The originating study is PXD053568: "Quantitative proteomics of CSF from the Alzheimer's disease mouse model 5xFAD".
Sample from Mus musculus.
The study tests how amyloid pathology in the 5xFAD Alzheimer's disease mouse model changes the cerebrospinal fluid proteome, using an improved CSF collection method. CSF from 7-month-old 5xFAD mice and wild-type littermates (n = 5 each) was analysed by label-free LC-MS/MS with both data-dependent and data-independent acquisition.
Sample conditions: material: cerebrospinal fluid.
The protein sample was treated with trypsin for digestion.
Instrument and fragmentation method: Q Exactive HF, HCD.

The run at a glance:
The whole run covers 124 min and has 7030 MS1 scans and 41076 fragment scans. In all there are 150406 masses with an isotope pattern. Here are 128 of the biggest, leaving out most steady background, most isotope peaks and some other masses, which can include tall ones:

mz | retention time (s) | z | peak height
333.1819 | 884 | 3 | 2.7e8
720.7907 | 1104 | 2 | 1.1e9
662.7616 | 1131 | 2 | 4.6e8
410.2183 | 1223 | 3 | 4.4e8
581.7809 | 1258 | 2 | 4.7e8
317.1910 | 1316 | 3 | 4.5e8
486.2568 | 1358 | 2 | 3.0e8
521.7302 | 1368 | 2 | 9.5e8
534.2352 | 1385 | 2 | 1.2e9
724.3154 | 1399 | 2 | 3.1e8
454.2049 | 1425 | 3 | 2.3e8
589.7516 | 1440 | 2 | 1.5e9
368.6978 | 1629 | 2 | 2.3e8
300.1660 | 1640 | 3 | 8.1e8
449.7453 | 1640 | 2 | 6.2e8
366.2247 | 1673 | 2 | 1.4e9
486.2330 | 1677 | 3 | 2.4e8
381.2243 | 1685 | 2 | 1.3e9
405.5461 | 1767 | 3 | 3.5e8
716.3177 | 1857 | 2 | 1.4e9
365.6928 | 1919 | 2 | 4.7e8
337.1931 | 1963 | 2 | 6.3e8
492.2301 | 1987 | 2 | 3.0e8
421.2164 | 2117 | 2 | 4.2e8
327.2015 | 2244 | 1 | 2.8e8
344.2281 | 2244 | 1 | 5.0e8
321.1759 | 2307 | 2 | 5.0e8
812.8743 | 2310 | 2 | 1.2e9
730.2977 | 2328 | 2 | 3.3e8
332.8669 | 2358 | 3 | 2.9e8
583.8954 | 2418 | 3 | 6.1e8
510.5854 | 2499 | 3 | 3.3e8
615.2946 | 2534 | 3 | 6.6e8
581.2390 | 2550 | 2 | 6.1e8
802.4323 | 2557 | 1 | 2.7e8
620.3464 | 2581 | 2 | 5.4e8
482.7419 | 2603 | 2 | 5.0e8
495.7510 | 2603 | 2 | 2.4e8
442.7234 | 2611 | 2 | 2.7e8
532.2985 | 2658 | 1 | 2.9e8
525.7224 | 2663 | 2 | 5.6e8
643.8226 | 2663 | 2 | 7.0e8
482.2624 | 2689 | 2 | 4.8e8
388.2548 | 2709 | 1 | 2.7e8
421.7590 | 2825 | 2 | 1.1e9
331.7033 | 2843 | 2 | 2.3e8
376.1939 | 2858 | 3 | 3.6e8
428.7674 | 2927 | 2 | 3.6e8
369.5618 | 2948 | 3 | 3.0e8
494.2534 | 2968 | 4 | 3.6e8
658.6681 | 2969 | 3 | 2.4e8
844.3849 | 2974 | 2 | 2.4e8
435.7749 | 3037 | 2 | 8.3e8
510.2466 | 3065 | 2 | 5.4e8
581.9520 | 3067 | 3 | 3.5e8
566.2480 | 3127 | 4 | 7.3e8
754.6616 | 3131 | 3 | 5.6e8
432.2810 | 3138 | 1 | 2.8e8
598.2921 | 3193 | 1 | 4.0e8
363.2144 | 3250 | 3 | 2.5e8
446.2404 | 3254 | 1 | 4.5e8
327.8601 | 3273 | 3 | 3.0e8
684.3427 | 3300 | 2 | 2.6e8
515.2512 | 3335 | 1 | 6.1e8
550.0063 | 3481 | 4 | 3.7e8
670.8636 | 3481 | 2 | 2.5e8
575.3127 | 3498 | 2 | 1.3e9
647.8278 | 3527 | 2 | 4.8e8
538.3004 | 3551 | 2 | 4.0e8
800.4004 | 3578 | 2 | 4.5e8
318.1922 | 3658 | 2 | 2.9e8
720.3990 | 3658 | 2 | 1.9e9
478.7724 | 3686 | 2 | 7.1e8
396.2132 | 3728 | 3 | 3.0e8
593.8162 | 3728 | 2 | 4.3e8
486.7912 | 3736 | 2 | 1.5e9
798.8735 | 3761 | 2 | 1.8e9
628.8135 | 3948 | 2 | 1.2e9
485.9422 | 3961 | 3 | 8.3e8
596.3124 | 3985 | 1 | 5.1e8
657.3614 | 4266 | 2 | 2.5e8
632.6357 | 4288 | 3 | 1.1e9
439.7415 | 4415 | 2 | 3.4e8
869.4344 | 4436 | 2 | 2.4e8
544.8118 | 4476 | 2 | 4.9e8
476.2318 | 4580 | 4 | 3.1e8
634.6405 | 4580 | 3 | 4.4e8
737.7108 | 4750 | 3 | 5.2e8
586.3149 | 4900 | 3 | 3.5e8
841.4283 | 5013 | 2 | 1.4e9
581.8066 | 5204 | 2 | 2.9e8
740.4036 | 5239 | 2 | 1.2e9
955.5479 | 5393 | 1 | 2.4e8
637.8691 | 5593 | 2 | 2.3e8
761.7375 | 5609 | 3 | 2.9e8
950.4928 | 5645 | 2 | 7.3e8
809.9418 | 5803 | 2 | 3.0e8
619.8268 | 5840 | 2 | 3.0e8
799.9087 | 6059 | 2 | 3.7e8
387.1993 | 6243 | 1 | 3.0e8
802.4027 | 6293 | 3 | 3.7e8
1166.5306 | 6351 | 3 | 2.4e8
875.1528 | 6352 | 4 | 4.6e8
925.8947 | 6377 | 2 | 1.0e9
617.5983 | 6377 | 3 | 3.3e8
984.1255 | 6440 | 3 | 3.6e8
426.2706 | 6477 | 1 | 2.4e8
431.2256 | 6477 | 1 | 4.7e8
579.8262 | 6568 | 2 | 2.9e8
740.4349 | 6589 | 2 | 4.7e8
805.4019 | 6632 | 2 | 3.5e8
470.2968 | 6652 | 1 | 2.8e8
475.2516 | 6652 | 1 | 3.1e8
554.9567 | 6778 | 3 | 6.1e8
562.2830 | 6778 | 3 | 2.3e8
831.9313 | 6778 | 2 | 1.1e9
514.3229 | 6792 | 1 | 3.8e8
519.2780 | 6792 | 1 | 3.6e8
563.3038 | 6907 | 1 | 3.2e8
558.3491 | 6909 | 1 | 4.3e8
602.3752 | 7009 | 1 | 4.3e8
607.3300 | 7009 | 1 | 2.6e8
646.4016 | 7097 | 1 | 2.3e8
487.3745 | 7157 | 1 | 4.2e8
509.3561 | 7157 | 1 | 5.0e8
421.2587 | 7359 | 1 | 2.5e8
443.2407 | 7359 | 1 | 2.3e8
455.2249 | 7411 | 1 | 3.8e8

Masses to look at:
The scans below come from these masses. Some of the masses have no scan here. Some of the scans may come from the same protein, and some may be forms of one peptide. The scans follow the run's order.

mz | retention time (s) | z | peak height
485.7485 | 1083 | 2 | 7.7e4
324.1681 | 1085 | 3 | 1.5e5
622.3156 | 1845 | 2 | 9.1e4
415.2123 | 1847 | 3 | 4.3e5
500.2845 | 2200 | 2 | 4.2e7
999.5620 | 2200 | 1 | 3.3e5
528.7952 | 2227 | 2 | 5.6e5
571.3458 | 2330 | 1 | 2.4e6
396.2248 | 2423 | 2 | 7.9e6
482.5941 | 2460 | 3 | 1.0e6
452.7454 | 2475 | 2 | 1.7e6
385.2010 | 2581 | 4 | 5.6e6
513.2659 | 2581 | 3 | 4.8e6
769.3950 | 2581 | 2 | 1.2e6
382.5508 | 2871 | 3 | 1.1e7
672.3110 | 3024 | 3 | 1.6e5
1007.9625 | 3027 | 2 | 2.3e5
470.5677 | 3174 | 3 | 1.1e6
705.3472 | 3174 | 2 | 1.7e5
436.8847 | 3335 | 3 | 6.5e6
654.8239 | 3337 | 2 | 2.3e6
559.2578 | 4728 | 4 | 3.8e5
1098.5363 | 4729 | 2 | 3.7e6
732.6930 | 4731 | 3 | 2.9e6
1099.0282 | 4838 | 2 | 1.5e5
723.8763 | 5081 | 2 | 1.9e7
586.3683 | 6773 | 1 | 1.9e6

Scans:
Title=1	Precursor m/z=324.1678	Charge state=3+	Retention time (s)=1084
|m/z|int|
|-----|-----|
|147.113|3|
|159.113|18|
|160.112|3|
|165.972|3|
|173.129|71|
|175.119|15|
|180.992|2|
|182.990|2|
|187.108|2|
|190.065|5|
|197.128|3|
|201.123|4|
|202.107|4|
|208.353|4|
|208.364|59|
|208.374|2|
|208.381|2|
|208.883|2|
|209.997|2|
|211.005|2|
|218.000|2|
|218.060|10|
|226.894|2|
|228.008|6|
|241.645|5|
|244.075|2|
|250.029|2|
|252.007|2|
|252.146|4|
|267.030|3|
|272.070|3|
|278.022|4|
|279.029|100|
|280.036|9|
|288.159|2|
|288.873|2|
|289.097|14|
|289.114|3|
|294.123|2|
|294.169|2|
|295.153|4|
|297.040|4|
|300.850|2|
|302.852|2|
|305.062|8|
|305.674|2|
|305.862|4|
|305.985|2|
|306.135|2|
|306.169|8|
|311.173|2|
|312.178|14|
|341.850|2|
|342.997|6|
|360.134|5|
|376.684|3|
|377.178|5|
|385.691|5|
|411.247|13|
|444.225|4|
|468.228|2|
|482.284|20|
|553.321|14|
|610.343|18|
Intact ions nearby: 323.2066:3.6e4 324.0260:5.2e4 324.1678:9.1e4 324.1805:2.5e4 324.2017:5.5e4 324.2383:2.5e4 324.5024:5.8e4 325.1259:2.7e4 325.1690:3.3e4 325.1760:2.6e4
Candidate: SIC(cam)GAAVHR
Posterior probability: 99%
From: Cochlin (Coch, Q62507)
Peak annotations: 173.129 [a2] | 175.119 [y1] | 201.123 [b2] | 241.645 [y4++] | 289.097 [C(cam)GA internal] | 294.169 [y2-H2O] | 295.153 [y2-NH3] | 305.674 [y6++] | 312.178 [y2] | 360.134 [C(cam)GAA internal] | 377.178 [y7-NH3++] | 385.691 [y7++] | 411.247 [y3] | 482.284 [y4] | 553.321 [y5] | 610.343 [y6]

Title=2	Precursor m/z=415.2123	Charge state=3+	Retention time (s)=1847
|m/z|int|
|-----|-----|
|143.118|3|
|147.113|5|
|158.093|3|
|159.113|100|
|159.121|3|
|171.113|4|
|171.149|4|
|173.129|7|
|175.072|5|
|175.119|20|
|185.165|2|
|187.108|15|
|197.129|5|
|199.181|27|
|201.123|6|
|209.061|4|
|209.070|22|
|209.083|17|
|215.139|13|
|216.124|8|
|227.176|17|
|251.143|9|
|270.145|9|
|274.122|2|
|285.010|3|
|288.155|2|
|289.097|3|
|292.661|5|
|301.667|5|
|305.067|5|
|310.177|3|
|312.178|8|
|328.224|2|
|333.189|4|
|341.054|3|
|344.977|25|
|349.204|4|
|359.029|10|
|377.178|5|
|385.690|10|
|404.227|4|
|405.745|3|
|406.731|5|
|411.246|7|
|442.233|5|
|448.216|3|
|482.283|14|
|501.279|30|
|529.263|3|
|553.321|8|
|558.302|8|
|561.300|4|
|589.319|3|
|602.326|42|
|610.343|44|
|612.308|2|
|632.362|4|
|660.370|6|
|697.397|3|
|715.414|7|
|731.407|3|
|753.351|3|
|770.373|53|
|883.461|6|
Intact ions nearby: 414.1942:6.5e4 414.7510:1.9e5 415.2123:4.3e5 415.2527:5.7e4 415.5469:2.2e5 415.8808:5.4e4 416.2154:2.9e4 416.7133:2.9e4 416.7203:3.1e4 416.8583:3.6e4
Compared with scan 1, this peptide measures about 273.13 Da heavier. The peaks in common include scan 1's y1, y2, y3, y4, y5, y6 and y7++. Shifted by that mass, divided by the ion's charge: that scan's y6++ to 442.233 (y8++ here).
Candidate: SVSSIC(cam)GAAVHR
Posterior probability: 99%
From: Cochlin (Coch, Q62507)
Peak annotations: 143.118 [AV-CO internal] | 158.093 [y1-NH3] | 159.113 [a2] | 171.113 [AV internal] | 173.129 [SI-CO internal] | 175.072 [SS internal] | 175.119 [y1] | 187.108 [b2] | 201.123 [SI internal] | 270.145 [SSI-H2O internal] | 274.122 [IC(cam) internal] | 288.155 [SSI internal] | 289.097 [C(cam)GA internal] | 312.178 [y2] | 377.178 [y7-NH3++] | 385.690 [y7++] | 411.246 [y3] | 442.233 [y8++] | 482.283 [y4] | 529.263 [y10++] | 553.321 [y5] | 610.343 [y6] | 753.351 [y7-NH3] | 770.373 [y7] | 883.461 [y8]

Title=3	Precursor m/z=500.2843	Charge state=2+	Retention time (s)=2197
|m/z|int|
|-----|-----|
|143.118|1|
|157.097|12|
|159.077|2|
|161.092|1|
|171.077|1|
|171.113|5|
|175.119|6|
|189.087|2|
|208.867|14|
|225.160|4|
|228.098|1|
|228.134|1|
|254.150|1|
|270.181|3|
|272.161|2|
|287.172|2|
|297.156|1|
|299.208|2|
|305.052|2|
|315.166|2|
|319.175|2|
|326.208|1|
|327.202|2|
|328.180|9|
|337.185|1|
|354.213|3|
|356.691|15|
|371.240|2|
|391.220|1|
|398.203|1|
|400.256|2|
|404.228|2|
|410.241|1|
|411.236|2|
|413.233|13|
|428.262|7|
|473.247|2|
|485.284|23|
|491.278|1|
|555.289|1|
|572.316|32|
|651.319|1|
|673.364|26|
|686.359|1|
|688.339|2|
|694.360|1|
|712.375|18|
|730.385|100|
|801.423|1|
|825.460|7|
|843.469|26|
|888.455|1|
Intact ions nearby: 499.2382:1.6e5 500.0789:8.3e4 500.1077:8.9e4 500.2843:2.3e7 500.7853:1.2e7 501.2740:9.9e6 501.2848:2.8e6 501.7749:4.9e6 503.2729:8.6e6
Candidate: GVIGTSGGPVR
Posterior probability: 99%
From: Cochlin (Coch, Q62507)
Peak annotations: 143.118 [IG-CO internal] | 157.097 [b2] | 159.077 [GT internal] | 161.092 [TS-CO internal] | 171.077 [TS-H2O internal] | 171.113 [IG internal] | 175.119 [y1] | 189.087 [TS internal] | 254.150 [GPV internal] | 270.181 [b3] | 272.161 [IGT internal] | 299.208 [a4] | 327.202 [b4] | 328.180 [y7-H2O++] | 337.185 [y7++] | 354.213 [y3-NH3] | 356.691 [y8-H2O++] | 371.240 [y3] | 410.241 [b5-H2O] | 411.236 [y4-NH3] | 413.233 [y9-H2O++] | 428.262 [y4] | 485.284 [y5] | 491.278 [precursor-H2O++] | 555.289 [y6-NH3] | 572.316 [y6] | 673.364 [y7] | 712.375 [y8-H2O] | 730.385 [y8] | 843.469 [y9]
Apparently also in the isolation window: LSINTPNSR, 2+, precursor 501.27. Ions: 473.247 [y4] | 688.339 [y6] | 801.423 [y7] | 888.455 [y8]

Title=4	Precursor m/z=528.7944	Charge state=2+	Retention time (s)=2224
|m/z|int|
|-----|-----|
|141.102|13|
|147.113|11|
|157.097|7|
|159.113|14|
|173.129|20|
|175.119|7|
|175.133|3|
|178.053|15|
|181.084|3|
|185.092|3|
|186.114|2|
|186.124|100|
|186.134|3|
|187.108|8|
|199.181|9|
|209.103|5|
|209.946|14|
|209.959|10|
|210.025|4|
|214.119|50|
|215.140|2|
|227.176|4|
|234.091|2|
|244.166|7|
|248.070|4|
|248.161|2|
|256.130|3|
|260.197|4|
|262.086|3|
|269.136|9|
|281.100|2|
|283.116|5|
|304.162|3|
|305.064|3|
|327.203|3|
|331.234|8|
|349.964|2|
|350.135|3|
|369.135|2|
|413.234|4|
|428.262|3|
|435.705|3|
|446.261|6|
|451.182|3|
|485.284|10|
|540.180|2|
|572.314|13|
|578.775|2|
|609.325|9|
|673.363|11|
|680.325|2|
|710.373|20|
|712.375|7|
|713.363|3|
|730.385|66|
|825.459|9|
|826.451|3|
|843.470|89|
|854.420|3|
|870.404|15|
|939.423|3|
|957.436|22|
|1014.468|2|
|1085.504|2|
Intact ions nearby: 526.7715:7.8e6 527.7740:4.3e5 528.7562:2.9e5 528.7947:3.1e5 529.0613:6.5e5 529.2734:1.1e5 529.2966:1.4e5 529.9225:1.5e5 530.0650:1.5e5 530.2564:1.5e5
Against scan 3, this peptide measures about 57.02 Da heavier. Recurring here: scan 3's y1, y4, y5, y7, y8 and y9. Shifted by that mass: that scan's b2 to 214.119, b3 to 327.203.
Candidate: (cam)-GVIGTSGGPVR
Posterior probability: 65%
From: Cochlin (Coch, Q62507), if the peptide is right
Peak annotations: 175.119 [y1] | 186.124 [a2] | 214.119 [b2] | 327.203 [b3] | 413.234 [y9-H2O++] | 428.262 [y4] | 485.284 [y5] | 673.363 [y7] | 712.375 [y8-H2O] | 713.363 [y8-NH3] | 730.385 [y8] | 825.459 [y9-H2O] | 826.451 [y9-NH3] | 843.470 [y9]

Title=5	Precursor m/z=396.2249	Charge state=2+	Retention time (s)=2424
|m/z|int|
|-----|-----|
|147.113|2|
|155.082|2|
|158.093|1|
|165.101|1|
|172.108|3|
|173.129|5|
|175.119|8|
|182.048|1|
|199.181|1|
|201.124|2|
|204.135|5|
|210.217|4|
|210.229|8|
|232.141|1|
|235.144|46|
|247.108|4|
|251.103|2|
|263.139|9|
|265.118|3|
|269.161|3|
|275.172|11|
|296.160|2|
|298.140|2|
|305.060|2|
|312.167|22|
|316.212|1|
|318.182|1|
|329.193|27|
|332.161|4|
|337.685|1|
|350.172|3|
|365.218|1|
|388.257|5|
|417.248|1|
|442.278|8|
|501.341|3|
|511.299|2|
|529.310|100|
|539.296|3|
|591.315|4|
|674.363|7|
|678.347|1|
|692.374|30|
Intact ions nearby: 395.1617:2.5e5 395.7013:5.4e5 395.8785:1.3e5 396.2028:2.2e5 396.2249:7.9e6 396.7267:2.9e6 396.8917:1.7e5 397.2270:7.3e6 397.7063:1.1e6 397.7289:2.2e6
Candidate: VYSLPGR
Posterior probability: 98%
From: Cochlin (Coch, Q62507) (or a close relative)
Peak annotations: 155.082 [PG internal] | 158.093 [y1-NH3] | 173.129 [SL-CO internal] | 175.119 [y1] | 201.124 [SL internal] | 232.141 [y2] | 235.144 [a2] | 251.103 [YS internal] | 263.139 [b2] | 312.167 [y3-NH3] | 329.193 [y3] | 332.161 [b3-H2O] | 337.685 [y6-H2O++] | 350.172 [b3] | 442.278 [y4] | 511.299 [y5-H2O] | 529.310 [y5] | 674.363 [y6-H2O] | 692.374 [y6]

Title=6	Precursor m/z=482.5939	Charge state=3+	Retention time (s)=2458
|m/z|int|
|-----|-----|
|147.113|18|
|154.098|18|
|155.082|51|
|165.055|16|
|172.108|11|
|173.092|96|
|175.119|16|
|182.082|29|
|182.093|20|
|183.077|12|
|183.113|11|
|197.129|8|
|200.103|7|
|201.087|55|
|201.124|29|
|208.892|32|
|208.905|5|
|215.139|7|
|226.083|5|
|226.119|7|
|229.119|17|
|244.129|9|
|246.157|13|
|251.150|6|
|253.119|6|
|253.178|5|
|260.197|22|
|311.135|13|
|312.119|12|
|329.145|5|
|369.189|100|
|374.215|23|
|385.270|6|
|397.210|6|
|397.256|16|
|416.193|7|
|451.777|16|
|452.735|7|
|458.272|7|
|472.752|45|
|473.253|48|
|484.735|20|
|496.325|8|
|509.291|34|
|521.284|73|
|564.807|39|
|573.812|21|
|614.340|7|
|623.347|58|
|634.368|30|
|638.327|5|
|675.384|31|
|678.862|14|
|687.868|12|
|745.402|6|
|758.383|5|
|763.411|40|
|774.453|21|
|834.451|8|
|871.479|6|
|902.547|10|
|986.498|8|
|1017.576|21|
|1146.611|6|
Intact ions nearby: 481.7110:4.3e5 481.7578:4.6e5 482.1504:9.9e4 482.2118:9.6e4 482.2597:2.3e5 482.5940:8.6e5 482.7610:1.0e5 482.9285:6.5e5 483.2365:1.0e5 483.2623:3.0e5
Candidate: unidentified

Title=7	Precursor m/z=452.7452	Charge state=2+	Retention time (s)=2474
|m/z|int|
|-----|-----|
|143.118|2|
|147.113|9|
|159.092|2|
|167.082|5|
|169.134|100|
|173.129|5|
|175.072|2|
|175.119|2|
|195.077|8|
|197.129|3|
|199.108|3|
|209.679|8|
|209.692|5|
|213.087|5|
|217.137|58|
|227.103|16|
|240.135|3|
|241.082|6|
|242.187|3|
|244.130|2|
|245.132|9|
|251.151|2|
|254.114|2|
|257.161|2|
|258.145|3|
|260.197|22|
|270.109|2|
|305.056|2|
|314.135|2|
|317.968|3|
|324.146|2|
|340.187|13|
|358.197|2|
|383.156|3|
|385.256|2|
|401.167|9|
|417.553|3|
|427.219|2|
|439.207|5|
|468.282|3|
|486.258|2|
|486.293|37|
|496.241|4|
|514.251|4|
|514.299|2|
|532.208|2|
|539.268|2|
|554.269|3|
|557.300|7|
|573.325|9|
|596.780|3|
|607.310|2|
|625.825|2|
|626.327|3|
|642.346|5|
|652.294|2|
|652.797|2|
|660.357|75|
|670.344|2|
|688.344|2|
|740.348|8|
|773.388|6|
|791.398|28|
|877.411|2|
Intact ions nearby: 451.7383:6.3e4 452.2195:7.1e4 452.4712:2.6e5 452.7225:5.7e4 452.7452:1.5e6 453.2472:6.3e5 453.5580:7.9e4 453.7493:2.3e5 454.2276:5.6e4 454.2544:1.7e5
Candidate: LMSSPELK
Posterior probability: 99%
From: Apolipoprotein N (Apon, G3X9D6)
Peak annotations: 147.113 [y1] | 175.072 [SS internal] | 199.108 [PE-CO internal] | 217.137 [a2] | 227.103 [PE internal] | 242.187 [y2-H2O] | 245.132 [b2] | 260.197 [y2] | 314.135 [SPE internal] | 340.187 [PEL internal] | 401.167 [SSPE internal] | 427.219 [SPEL internal] | 468.282 [y4-H2O] | 486.293 [y4] | 573.325 [y5] | 642.346 [y6-H2O] | 660.357 [y6] | 773.388 [y7-H2O] | 791.398 [y7]

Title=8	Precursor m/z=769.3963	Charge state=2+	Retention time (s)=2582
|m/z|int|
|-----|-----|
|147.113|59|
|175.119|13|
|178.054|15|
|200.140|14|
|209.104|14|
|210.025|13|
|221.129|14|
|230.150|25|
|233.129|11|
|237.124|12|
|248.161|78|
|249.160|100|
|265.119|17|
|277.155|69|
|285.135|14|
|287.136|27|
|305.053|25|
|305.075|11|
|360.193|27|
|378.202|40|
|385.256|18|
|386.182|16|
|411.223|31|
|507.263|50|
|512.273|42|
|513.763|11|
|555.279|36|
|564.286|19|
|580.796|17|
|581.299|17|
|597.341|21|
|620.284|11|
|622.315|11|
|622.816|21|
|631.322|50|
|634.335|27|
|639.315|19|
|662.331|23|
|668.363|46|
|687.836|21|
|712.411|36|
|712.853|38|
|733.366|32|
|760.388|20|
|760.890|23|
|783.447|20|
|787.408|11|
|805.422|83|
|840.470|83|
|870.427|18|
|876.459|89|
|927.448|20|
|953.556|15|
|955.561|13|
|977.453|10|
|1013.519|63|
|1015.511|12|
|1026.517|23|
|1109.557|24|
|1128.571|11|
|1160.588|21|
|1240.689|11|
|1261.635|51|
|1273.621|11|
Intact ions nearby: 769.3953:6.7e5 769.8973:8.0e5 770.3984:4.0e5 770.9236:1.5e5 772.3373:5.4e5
Candidate: IYTFHAHGVTYTK
Posterior probability: 99%
From: Ceruloplasmin (Cp, Q61147)
Peak annotations: 147.113 [y1] | 209.104 [HA internal] | 230.150 [y2-H2O] | 237.124 [YT-CO internal] | 248.161 [y2] | 249.160 [a2] | 265.119 [YT internal] | 277.155 [b2] | 285.135 [FH internal] | 360.193 [b3-H2O] | 378.202 [b3] | 386.182 [TFH internal] | 411.223 [y3] | 507.263 [y9++] | 512.273 [y4] | 513.763 [b9++] | 555.279 [b10-H2O++] | 564.286 [b10++] | 580.796 [y10++] | 581.299 [y10++ M+1] | 622.315 [y11-H2O++] | 631.322 [y11++] | 634.335 [a5] | 662.331 [b5] | 668.363 [y6] | 712.853 [y12++] | 733.366 [b6] | 760.388 [precursor-H2O++] | 760.890 [precursor-H2O++ M+1] | 787.408 [y7-H2O] | 805.422 [y7] | 870.427 [b7] | 876.459 [y8] | 927.448 [b8] | 1013.519 [y9] | 1026.517 [b9] | 1109.557 [b10-H2O] | 1160.588 [y10] | 1261.635 [y11]

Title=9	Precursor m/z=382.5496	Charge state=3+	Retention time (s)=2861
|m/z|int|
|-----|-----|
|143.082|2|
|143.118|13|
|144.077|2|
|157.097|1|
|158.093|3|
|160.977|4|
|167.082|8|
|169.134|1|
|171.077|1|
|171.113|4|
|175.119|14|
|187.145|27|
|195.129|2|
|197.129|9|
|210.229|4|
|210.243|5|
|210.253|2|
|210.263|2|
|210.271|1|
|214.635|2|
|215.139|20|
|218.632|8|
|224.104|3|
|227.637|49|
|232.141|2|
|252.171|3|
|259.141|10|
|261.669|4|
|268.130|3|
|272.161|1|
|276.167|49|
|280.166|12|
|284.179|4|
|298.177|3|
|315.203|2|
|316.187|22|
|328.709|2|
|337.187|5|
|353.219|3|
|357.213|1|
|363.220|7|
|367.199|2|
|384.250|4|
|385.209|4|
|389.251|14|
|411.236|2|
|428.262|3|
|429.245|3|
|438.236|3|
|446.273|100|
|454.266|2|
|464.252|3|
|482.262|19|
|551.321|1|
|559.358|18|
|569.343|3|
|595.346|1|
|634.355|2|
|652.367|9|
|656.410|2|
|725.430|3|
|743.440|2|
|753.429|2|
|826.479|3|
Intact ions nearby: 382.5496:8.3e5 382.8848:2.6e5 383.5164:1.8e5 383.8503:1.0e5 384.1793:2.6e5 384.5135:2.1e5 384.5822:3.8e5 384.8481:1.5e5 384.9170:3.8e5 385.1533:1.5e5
Candidate: TQNGSLPAVTR selected as M+2
Posterior probability: 70%
Other candidates: TQNGSPLAVTR selected as M+2, probability 15%
These differ by one swap of neighbours.
From: Apolipoprotein N (Apon, G3X9D6), if the peptide is right
Peak annotations (first sequence): 158.093 [y1-NH3] | 175.119 [y1] | 214.635 [y4-H2O++] | 259.141 [y2-NH3] | 272.161 [AVT internal] | 276.167 [y2] | 280.166 [SLP-H2O internal] | 298.177 [SLP internal] | 328.709 [y6++] | 363.220 [y7-H2O++] | 428.262 [y4-H2O] | 429.245 [y4-NH3] | 446.273 [y4] | 656.410 [y6] | 725.430 [y7-H2O] | 743.440 [y7]

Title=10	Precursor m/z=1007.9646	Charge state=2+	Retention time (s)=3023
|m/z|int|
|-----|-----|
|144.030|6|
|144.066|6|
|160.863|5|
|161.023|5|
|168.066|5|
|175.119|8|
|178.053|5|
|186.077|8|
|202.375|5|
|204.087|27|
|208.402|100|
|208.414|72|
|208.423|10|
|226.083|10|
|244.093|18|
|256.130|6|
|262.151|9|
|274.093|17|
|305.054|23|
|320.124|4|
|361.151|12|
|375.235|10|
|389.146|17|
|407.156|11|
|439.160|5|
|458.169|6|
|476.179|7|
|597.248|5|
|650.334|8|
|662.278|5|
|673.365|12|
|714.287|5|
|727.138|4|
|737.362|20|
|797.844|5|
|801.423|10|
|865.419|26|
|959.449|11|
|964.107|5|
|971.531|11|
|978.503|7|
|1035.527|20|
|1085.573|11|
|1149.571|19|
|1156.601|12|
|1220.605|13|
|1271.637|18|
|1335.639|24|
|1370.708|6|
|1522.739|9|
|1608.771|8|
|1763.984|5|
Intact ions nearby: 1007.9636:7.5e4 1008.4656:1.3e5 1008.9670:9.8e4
Candidate: ENYSSVDANGIQSQM(ox)LSR
Posterior probability: 99%
From: Cochlin (Coch, Q62507)
Peak annotations: 175.119 [y1] | 226.083 [b2-H2O] | 244.093 [b2] | 262.151 [y2] | 375.235 [y3] | 389.146 [b3-H2O] | 407.156 [b3] | 476.179 [b4-H2O] | 650.334 [y5] | 662.278 [b6-H2O] | 673.365 [y6-CH4SO] | 737.362 [y6] | 801.423 [y7-CH4SO] | 865.419 [y7] | 971.531 [y9-CH4SO] | 978.503 [y8] | 1035.527 [y9] | 1085.573 [y10-CH4SO] | 1149.571 [y10] | 1156.601 [y11-CH4SO] | 1220.605 [y11] | 1271.637 [y12-CH4SO] | 1335.639 [y12] | 1370.708 [y13-CH4SO] | 1608.771 [y15]

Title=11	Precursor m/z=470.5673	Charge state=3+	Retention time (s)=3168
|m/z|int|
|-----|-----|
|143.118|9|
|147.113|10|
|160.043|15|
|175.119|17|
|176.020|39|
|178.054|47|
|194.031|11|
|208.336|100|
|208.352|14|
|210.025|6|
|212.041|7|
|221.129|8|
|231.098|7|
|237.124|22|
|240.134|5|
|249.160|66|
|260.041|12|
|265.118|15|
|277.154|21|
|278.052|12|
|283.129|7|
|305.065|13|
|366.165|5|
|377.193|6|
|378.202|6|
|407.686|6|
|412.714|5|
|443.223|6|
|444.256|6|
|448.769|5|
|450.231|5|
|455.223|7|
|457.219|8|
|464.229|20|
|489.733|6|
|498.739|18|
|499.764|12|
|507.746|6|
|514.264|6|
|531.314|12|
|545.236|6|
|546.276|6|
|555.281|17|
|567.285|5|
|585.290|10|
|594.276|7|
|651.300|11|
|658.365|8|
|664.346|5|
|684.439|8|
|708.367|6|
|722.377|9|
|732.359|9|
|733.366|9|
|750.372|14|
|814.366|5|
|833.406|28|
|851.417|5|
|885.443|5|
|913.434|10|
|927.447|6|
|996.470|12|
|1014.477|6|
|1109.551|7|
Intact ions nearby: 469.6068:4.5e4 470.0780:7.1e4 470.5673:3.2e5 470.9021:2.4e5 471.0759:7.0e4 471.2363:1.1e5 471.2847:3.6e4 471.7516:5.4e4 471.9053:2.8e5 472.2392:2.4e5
Relative to scan 8, the neutral mass is about 128.10 Da lighter. The peaks in common include scan 8's b2, b3, b6 and b8. Shifted by that mass: that scan's y3 to 283.129 (y2 here).
Candidate: IYTFHAHGVTYT
Posterior probability: 99%
From: Ceruloplasmin (Cp, Q61147)
Peak annotations: 249.160 [a2] | 265.118 [y2-H2O] | 277.154 [b2] | 283.129 [y2] | 366.165 [y3-H2O] | 378.202 [b3] | 455.223 [b8-H2O++] | 457.219 [TFHA internal] | 464.229 [b8++] | 507.746 [y9-H2O++] | 555.281 [b10-H2O++] | 733.366 [b6] | 927.447 [b8] | 1014.477 [y9-H2O] | 1109.551 [b10-H2O]

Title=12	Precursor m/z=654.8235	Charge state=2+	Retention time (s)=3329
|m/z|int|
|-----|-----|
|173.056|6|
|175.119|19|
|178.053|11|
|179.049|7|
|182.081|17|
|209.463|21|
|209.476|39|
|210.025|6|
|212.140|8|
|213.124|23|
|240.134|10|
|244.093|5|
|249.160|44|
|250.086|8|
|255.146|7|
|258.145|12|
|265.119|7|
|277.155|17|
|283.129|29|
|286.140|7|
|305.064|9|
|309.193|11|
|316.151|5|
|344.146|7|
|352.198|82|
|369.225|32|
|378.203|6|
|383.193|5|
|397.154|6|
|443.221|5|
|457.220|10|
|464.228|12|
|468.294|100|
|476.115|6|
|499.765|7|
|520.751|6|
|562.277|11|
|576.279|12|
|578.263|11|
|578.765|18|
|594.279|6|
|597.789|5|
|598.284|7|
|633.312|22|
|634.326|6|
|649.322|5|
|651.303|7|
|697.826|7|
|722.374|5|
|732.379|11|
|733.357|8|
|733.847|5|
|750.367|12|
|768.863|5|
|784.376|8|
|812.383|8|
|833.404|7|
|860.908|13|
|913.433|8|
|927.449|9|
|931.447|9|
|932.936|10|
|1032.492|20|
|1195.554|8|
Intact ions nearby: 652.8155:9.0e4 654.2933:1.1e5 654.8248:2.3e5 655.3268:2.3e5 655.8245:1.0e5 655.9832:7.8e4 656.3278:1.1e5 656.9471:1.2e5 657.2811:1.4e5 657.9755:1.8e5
Against scan 11, this peptide measures about 101.05 Da lighter. Recurring here: scan 11's b2, b3, b8 and b8++. Shifted by that mass: scan 11's y2 to 182.081 (y1 here).
Candidate: IYTFHAHGVTY
Posterior probability: 99%
From: Ceruloplasmin (Cp, Q61147)
Peak annotations: 182.081 [y1] | 240.134 [GVT-H2O internal] | 249.160 [a2] | 258.145 [GVT internal] | 265.119 [y2-H2O] | 277.155 [b2] | 283.129 [y2] | 378.203 [b3] | 457.220 [y8-H2O++] | 464.228 [b8++] | 576.279 [y5] | 598.284 [y10++] | 784.376 [y7] | 913.433 [y8-H2O] | 927.449 [b8] | 931.447 [y8] | 1032.492 [y9] | 1195.554 [y10]

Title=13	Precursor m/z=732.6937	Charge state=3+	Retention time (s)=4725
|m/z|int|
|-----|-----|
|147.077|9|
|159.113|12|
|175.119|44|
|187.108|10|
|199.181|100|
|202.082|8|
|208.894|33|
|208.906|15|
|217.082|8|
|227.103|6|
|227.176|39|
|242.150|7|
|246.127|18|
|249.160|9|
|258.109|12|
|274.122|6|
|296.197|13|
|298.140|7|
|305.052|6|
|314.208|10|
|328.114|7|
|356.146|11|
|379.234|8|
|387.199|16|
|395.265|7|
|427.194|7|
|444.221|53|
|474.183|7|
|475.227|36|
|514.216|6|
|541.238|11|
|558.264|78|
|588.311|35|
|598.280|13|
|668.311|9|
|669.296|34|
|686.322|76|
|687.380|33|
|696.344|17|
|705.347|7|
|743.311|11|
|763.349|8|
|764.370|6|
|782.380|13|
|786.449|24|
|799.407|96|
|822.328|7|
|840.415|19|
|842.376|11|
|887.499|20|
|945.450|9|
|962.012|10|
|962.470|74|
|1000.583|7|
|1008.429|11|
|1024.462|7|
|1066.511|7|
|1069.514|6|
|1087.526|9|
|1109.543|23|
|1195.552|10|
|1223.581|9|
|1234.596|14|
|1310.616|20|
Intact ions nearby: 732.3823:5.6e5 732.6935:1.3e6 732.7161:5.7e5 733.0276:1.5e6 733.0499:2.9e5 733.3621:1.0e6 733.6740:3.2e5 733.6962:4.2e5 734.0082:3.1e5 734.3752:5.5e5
Candidate: LISVDTEQSNFYLQNGPDR
Posterior probability: 99%
From: Ceruloplasmin (Cp, Q61147)
Peak annotations: 159.113 [SV-CO internal] | 175.119 [y1] | 187.108 [SV internal] | 199.181 [a2] | 202.082 [SN internal] | 217.082 [DT internal] | 227.176 [b2] | 242.150 [LQ internal] | 258.109 [EQ internal] | 296.197 [b3-H2O] | 314.208 [b3] | 387.199 [y3] | 395.265 [b4-H2O] | 427.194 [y4-NH3] | 444.221 [y4] | 474.183 [DTEQ internal] | 541.238 [y5-NH3] | 558.264 [y5] | 668.311 [y6-H2O] | 669.296 [y6-NH3] | 686.322 [y6] | 782.380 [y7-NH3] | 799.407 [y7] | 945.450 [y8-NH3] | 962.470 [y8] | 1069.514 [b10-H2O] | 1087.526 [b10] | 1109.543 [y9] | 1223.581 [y10] | 1234.596 [b11] | 1310.616 [y11]

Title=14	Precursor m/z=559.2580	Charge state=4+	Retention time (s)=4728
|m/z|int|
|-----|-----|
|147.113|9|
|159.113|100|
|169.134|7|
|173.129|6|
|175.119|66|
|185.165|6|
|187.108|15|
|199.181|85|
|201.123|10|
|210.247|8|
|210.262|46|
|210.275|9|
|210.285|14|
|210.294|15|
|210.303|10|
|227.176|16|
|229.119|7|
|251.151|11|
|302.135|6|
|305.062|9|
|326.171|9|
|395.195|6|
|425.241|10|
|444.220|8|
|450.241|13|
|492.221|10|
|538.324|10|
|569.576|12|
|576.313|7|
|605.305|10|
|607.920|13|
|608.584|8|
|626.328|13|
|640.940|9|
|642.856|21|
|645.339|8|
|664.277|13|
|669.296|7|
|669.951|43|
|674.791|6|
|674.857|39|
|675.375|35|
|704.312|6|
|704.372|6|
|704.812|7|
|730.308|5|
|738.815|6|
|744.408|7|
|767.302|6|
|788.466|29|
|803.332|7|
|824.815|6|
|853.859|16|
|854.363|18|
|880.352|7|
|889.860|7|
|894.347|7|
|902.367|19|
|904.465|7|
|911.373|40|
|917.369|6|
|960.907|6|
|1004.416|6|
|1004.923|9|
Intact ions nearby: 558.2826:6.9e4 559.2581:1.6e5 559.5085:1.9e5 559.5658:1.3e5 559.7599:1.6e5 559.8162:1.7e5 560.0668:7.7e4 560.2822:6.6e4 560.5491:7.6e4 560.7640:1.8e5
Candidate: no confident match

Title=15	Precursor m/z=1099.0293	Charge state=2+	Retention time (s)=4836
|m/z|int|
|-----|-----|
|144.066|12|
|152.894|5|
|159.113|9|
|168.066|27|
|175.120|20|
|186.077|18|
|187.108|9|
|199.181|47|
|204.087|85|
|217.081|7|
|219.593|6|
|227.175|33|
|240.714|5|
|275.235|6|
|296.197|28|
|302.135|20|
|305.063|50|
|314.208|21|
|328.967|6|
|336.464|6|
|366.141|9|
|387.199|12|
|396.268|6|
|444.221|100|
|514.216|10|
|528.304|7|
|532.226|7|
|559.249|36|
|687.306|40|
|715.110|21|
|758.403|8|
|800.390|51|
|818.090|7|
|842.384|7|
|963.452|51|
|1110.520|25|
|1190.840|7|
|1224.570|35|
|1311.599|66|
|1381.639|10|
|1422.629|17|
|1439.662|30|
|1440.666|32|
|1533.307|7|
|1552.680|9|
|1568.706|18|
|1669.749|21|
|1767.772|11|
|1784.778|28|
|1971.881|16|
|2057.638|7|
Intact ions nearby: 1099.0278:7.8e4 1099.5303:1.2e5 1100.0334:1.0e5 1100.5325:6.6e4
Against scan 13, the neutral mass is about 0.98 Da heavier. The peaks in common include scan 13's b2, b3, y1, y3 and y4. Moved by the same mass: scan 13's y5 to 559.249, y6 to 687.306, y7 to 800.390, y8 to 963.452, y9 to 1110.520.
Candidate: LISVDTEQSNFYLQN(deam)GPDR
Posterior probability: 99%
From: Ceruloplasmin (Cp, Q61147)
Peak annotations: 159.113 [SV-CO internal] | 175.120 [y1] | 187.108 [SV internal] | 199.181 [a2] | 217.081 [DT internal] | 227.175 [b2] | 296.197 [b3-H2O] | 302.135 [SVD internal] | 314.208 [b3] | 387.199 [y3] | 444.221 [y4] | 528.304 [b5] | 559.249 [y5] | 687.306 [y6] | 758.403 [b7] | 800.390 [y7] | 963.452 [y8] | 1110.520 [y9] | 1224.570 [y10] | 1311.599 [y11] | 1422.629 [y12-NH3] | 1439.662 [y12] | 1440.666 [y12 M+1] | 1568.706 [y13] | 1669.749 [y14] | 1784.778 [y15]

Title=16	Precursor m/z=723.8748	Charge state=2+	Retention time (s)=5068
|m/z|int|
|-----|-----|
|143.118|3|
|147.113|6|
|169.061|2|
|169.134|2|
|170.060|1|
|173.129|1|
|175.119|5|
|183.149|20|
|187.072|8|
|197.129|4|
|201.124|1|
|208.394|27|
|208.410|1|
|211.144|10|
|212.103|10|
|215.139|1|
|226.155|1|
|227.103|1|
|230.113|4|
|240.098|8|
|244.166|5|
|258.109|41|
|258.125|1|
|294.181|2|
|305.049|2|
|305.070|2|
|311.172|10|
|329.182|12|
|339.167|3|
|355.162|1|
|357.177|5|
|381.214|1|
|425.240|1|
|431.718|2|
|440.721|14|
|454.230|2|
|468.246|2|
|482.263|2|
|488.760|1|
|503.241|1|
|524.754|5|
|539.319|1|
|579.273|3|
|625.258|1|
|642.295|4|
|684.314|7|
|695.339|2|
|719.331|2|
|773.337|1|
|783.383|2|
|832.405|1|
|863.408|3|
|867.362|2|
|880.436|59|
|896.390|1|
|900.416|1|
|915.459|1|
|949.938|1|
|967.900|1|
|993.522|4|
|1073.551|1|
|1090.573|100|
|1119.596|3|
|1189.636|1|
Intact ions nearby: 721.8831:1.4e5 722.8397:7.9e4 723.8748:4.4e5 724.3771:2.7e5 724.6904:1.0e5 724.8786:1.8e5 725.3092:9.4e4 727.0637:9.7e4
Candidate: EGAVPIPVTC(cam)FTR
Posterior probability: 99%
From: Cochlin (Coch, Q62507)
Peak annotations: 169.061 [b2-H2O] | 169.134 [VP-CO internal] | 173.129 [VT-CO internal] | 175.119 [y1] | 183.149 [PI-CO internal] | 187.072 [b2] | 197.129 [VP internal] | 201.124 [VT internal] | 211.144 [PI internal] | 230.113 [a3] | 240.098 [b3-H2O] | 258.109 [b3] | 329.182 [a4] | 339.167 [b4-H2O] | 357.177 [b4] | 431.718 [y7-H2O++] | 440.721 [y7++] | 454.230 [b5] | 684.314 [y5] | 783.383 [y6] | 863.408 [y7-NH3] | 880.436 [y7] | 993.522 [y8] | 1073.551 [y9-NH3] | 1090.573 [y9] | 1189.636 [y10]

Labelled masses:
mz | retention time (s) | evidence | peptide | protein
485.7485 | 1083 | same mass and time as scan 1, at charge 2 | SIC(cam)GAAVHR | Coch
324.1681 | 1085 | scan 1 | SIC(cam)GAAVHR | Coch
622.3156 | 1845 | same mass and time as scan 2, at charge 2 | SVSSIC(cam)GAAVHR | Coch
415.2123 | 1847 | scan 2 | SVSSIC(cam)GAAVHR | Coch
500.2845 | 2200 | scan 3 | GVIGTSGGPVR | Coch
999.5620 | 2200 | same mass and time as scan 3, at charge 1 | GVIGTSGGPVR | Coch
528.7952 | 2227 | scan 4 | (cam)-GVIGTSGGPVR (uncertain) | Coch, if the peptide is right
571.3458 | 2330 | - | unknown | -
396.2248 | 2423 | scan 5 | VYSLPGR | Coch (or a close relative)
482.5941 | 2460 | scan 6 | unknown | -
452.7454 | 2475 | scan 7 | LMSSPELK | Apon
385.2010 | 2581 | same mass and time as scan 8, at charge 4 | IYTFHAHGVTYTK | Cp
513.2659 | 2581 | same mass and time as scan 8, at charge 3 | IYTFHAHGVTYTK | Cp
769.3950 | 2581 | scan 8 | IYTFHAHGVTYTK | Cp
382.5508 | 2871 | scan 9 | TQNGSLPAVTR selected as M+2 (uncertain) | Apon, if the peptide is right
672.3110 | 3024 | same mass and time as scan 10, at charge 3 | ENYSSVDANGIQSQM(ox)LSR | Coch
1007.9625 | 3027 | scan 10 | ENYSSVDANGIQSQM(ox)LSR | Coch
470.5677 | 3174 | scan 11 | IYTFHAHGVTYT | Cp
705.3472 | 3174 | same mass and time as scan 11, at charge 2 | IYTFHAHGVTYT | Cp
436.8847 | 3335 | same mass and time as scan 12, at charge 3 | IYTFHAHGVTY | Cp
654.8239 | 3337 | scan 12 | IYTFHAHGVTY | Cp
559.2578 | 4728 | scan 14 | unknown | -
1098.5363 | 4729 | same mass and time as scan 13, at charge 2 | LISVDTEQSNFYLQNGPDR | Cp
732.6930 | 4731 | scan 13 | LISVDTEQSNFYLQNGPDR | Cp
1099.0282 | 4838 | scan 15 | LISVDTEQSNFYLQN(deam)GPDR | Cp
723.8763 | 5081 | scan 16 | EGAVPIPVTC(cam)FTR | Coch
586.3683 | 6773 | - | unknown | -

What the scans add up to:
- Scans 1, 2, 3, 5, 10 and 16: 6 peptides of Cochlin (Coch, Q62507). These scans cover residues 27-39 and 71-118 of its 552 residues. 1 of the peptides could also come from a close relative. Scan 4 may belong here too.
- Scans 8, 11, 12, 13 and 15: 4 peptides of Ceruloplasmin (Cp, Q61147). These scans cover residues 44-62 and 116-128 of its 1061 residues.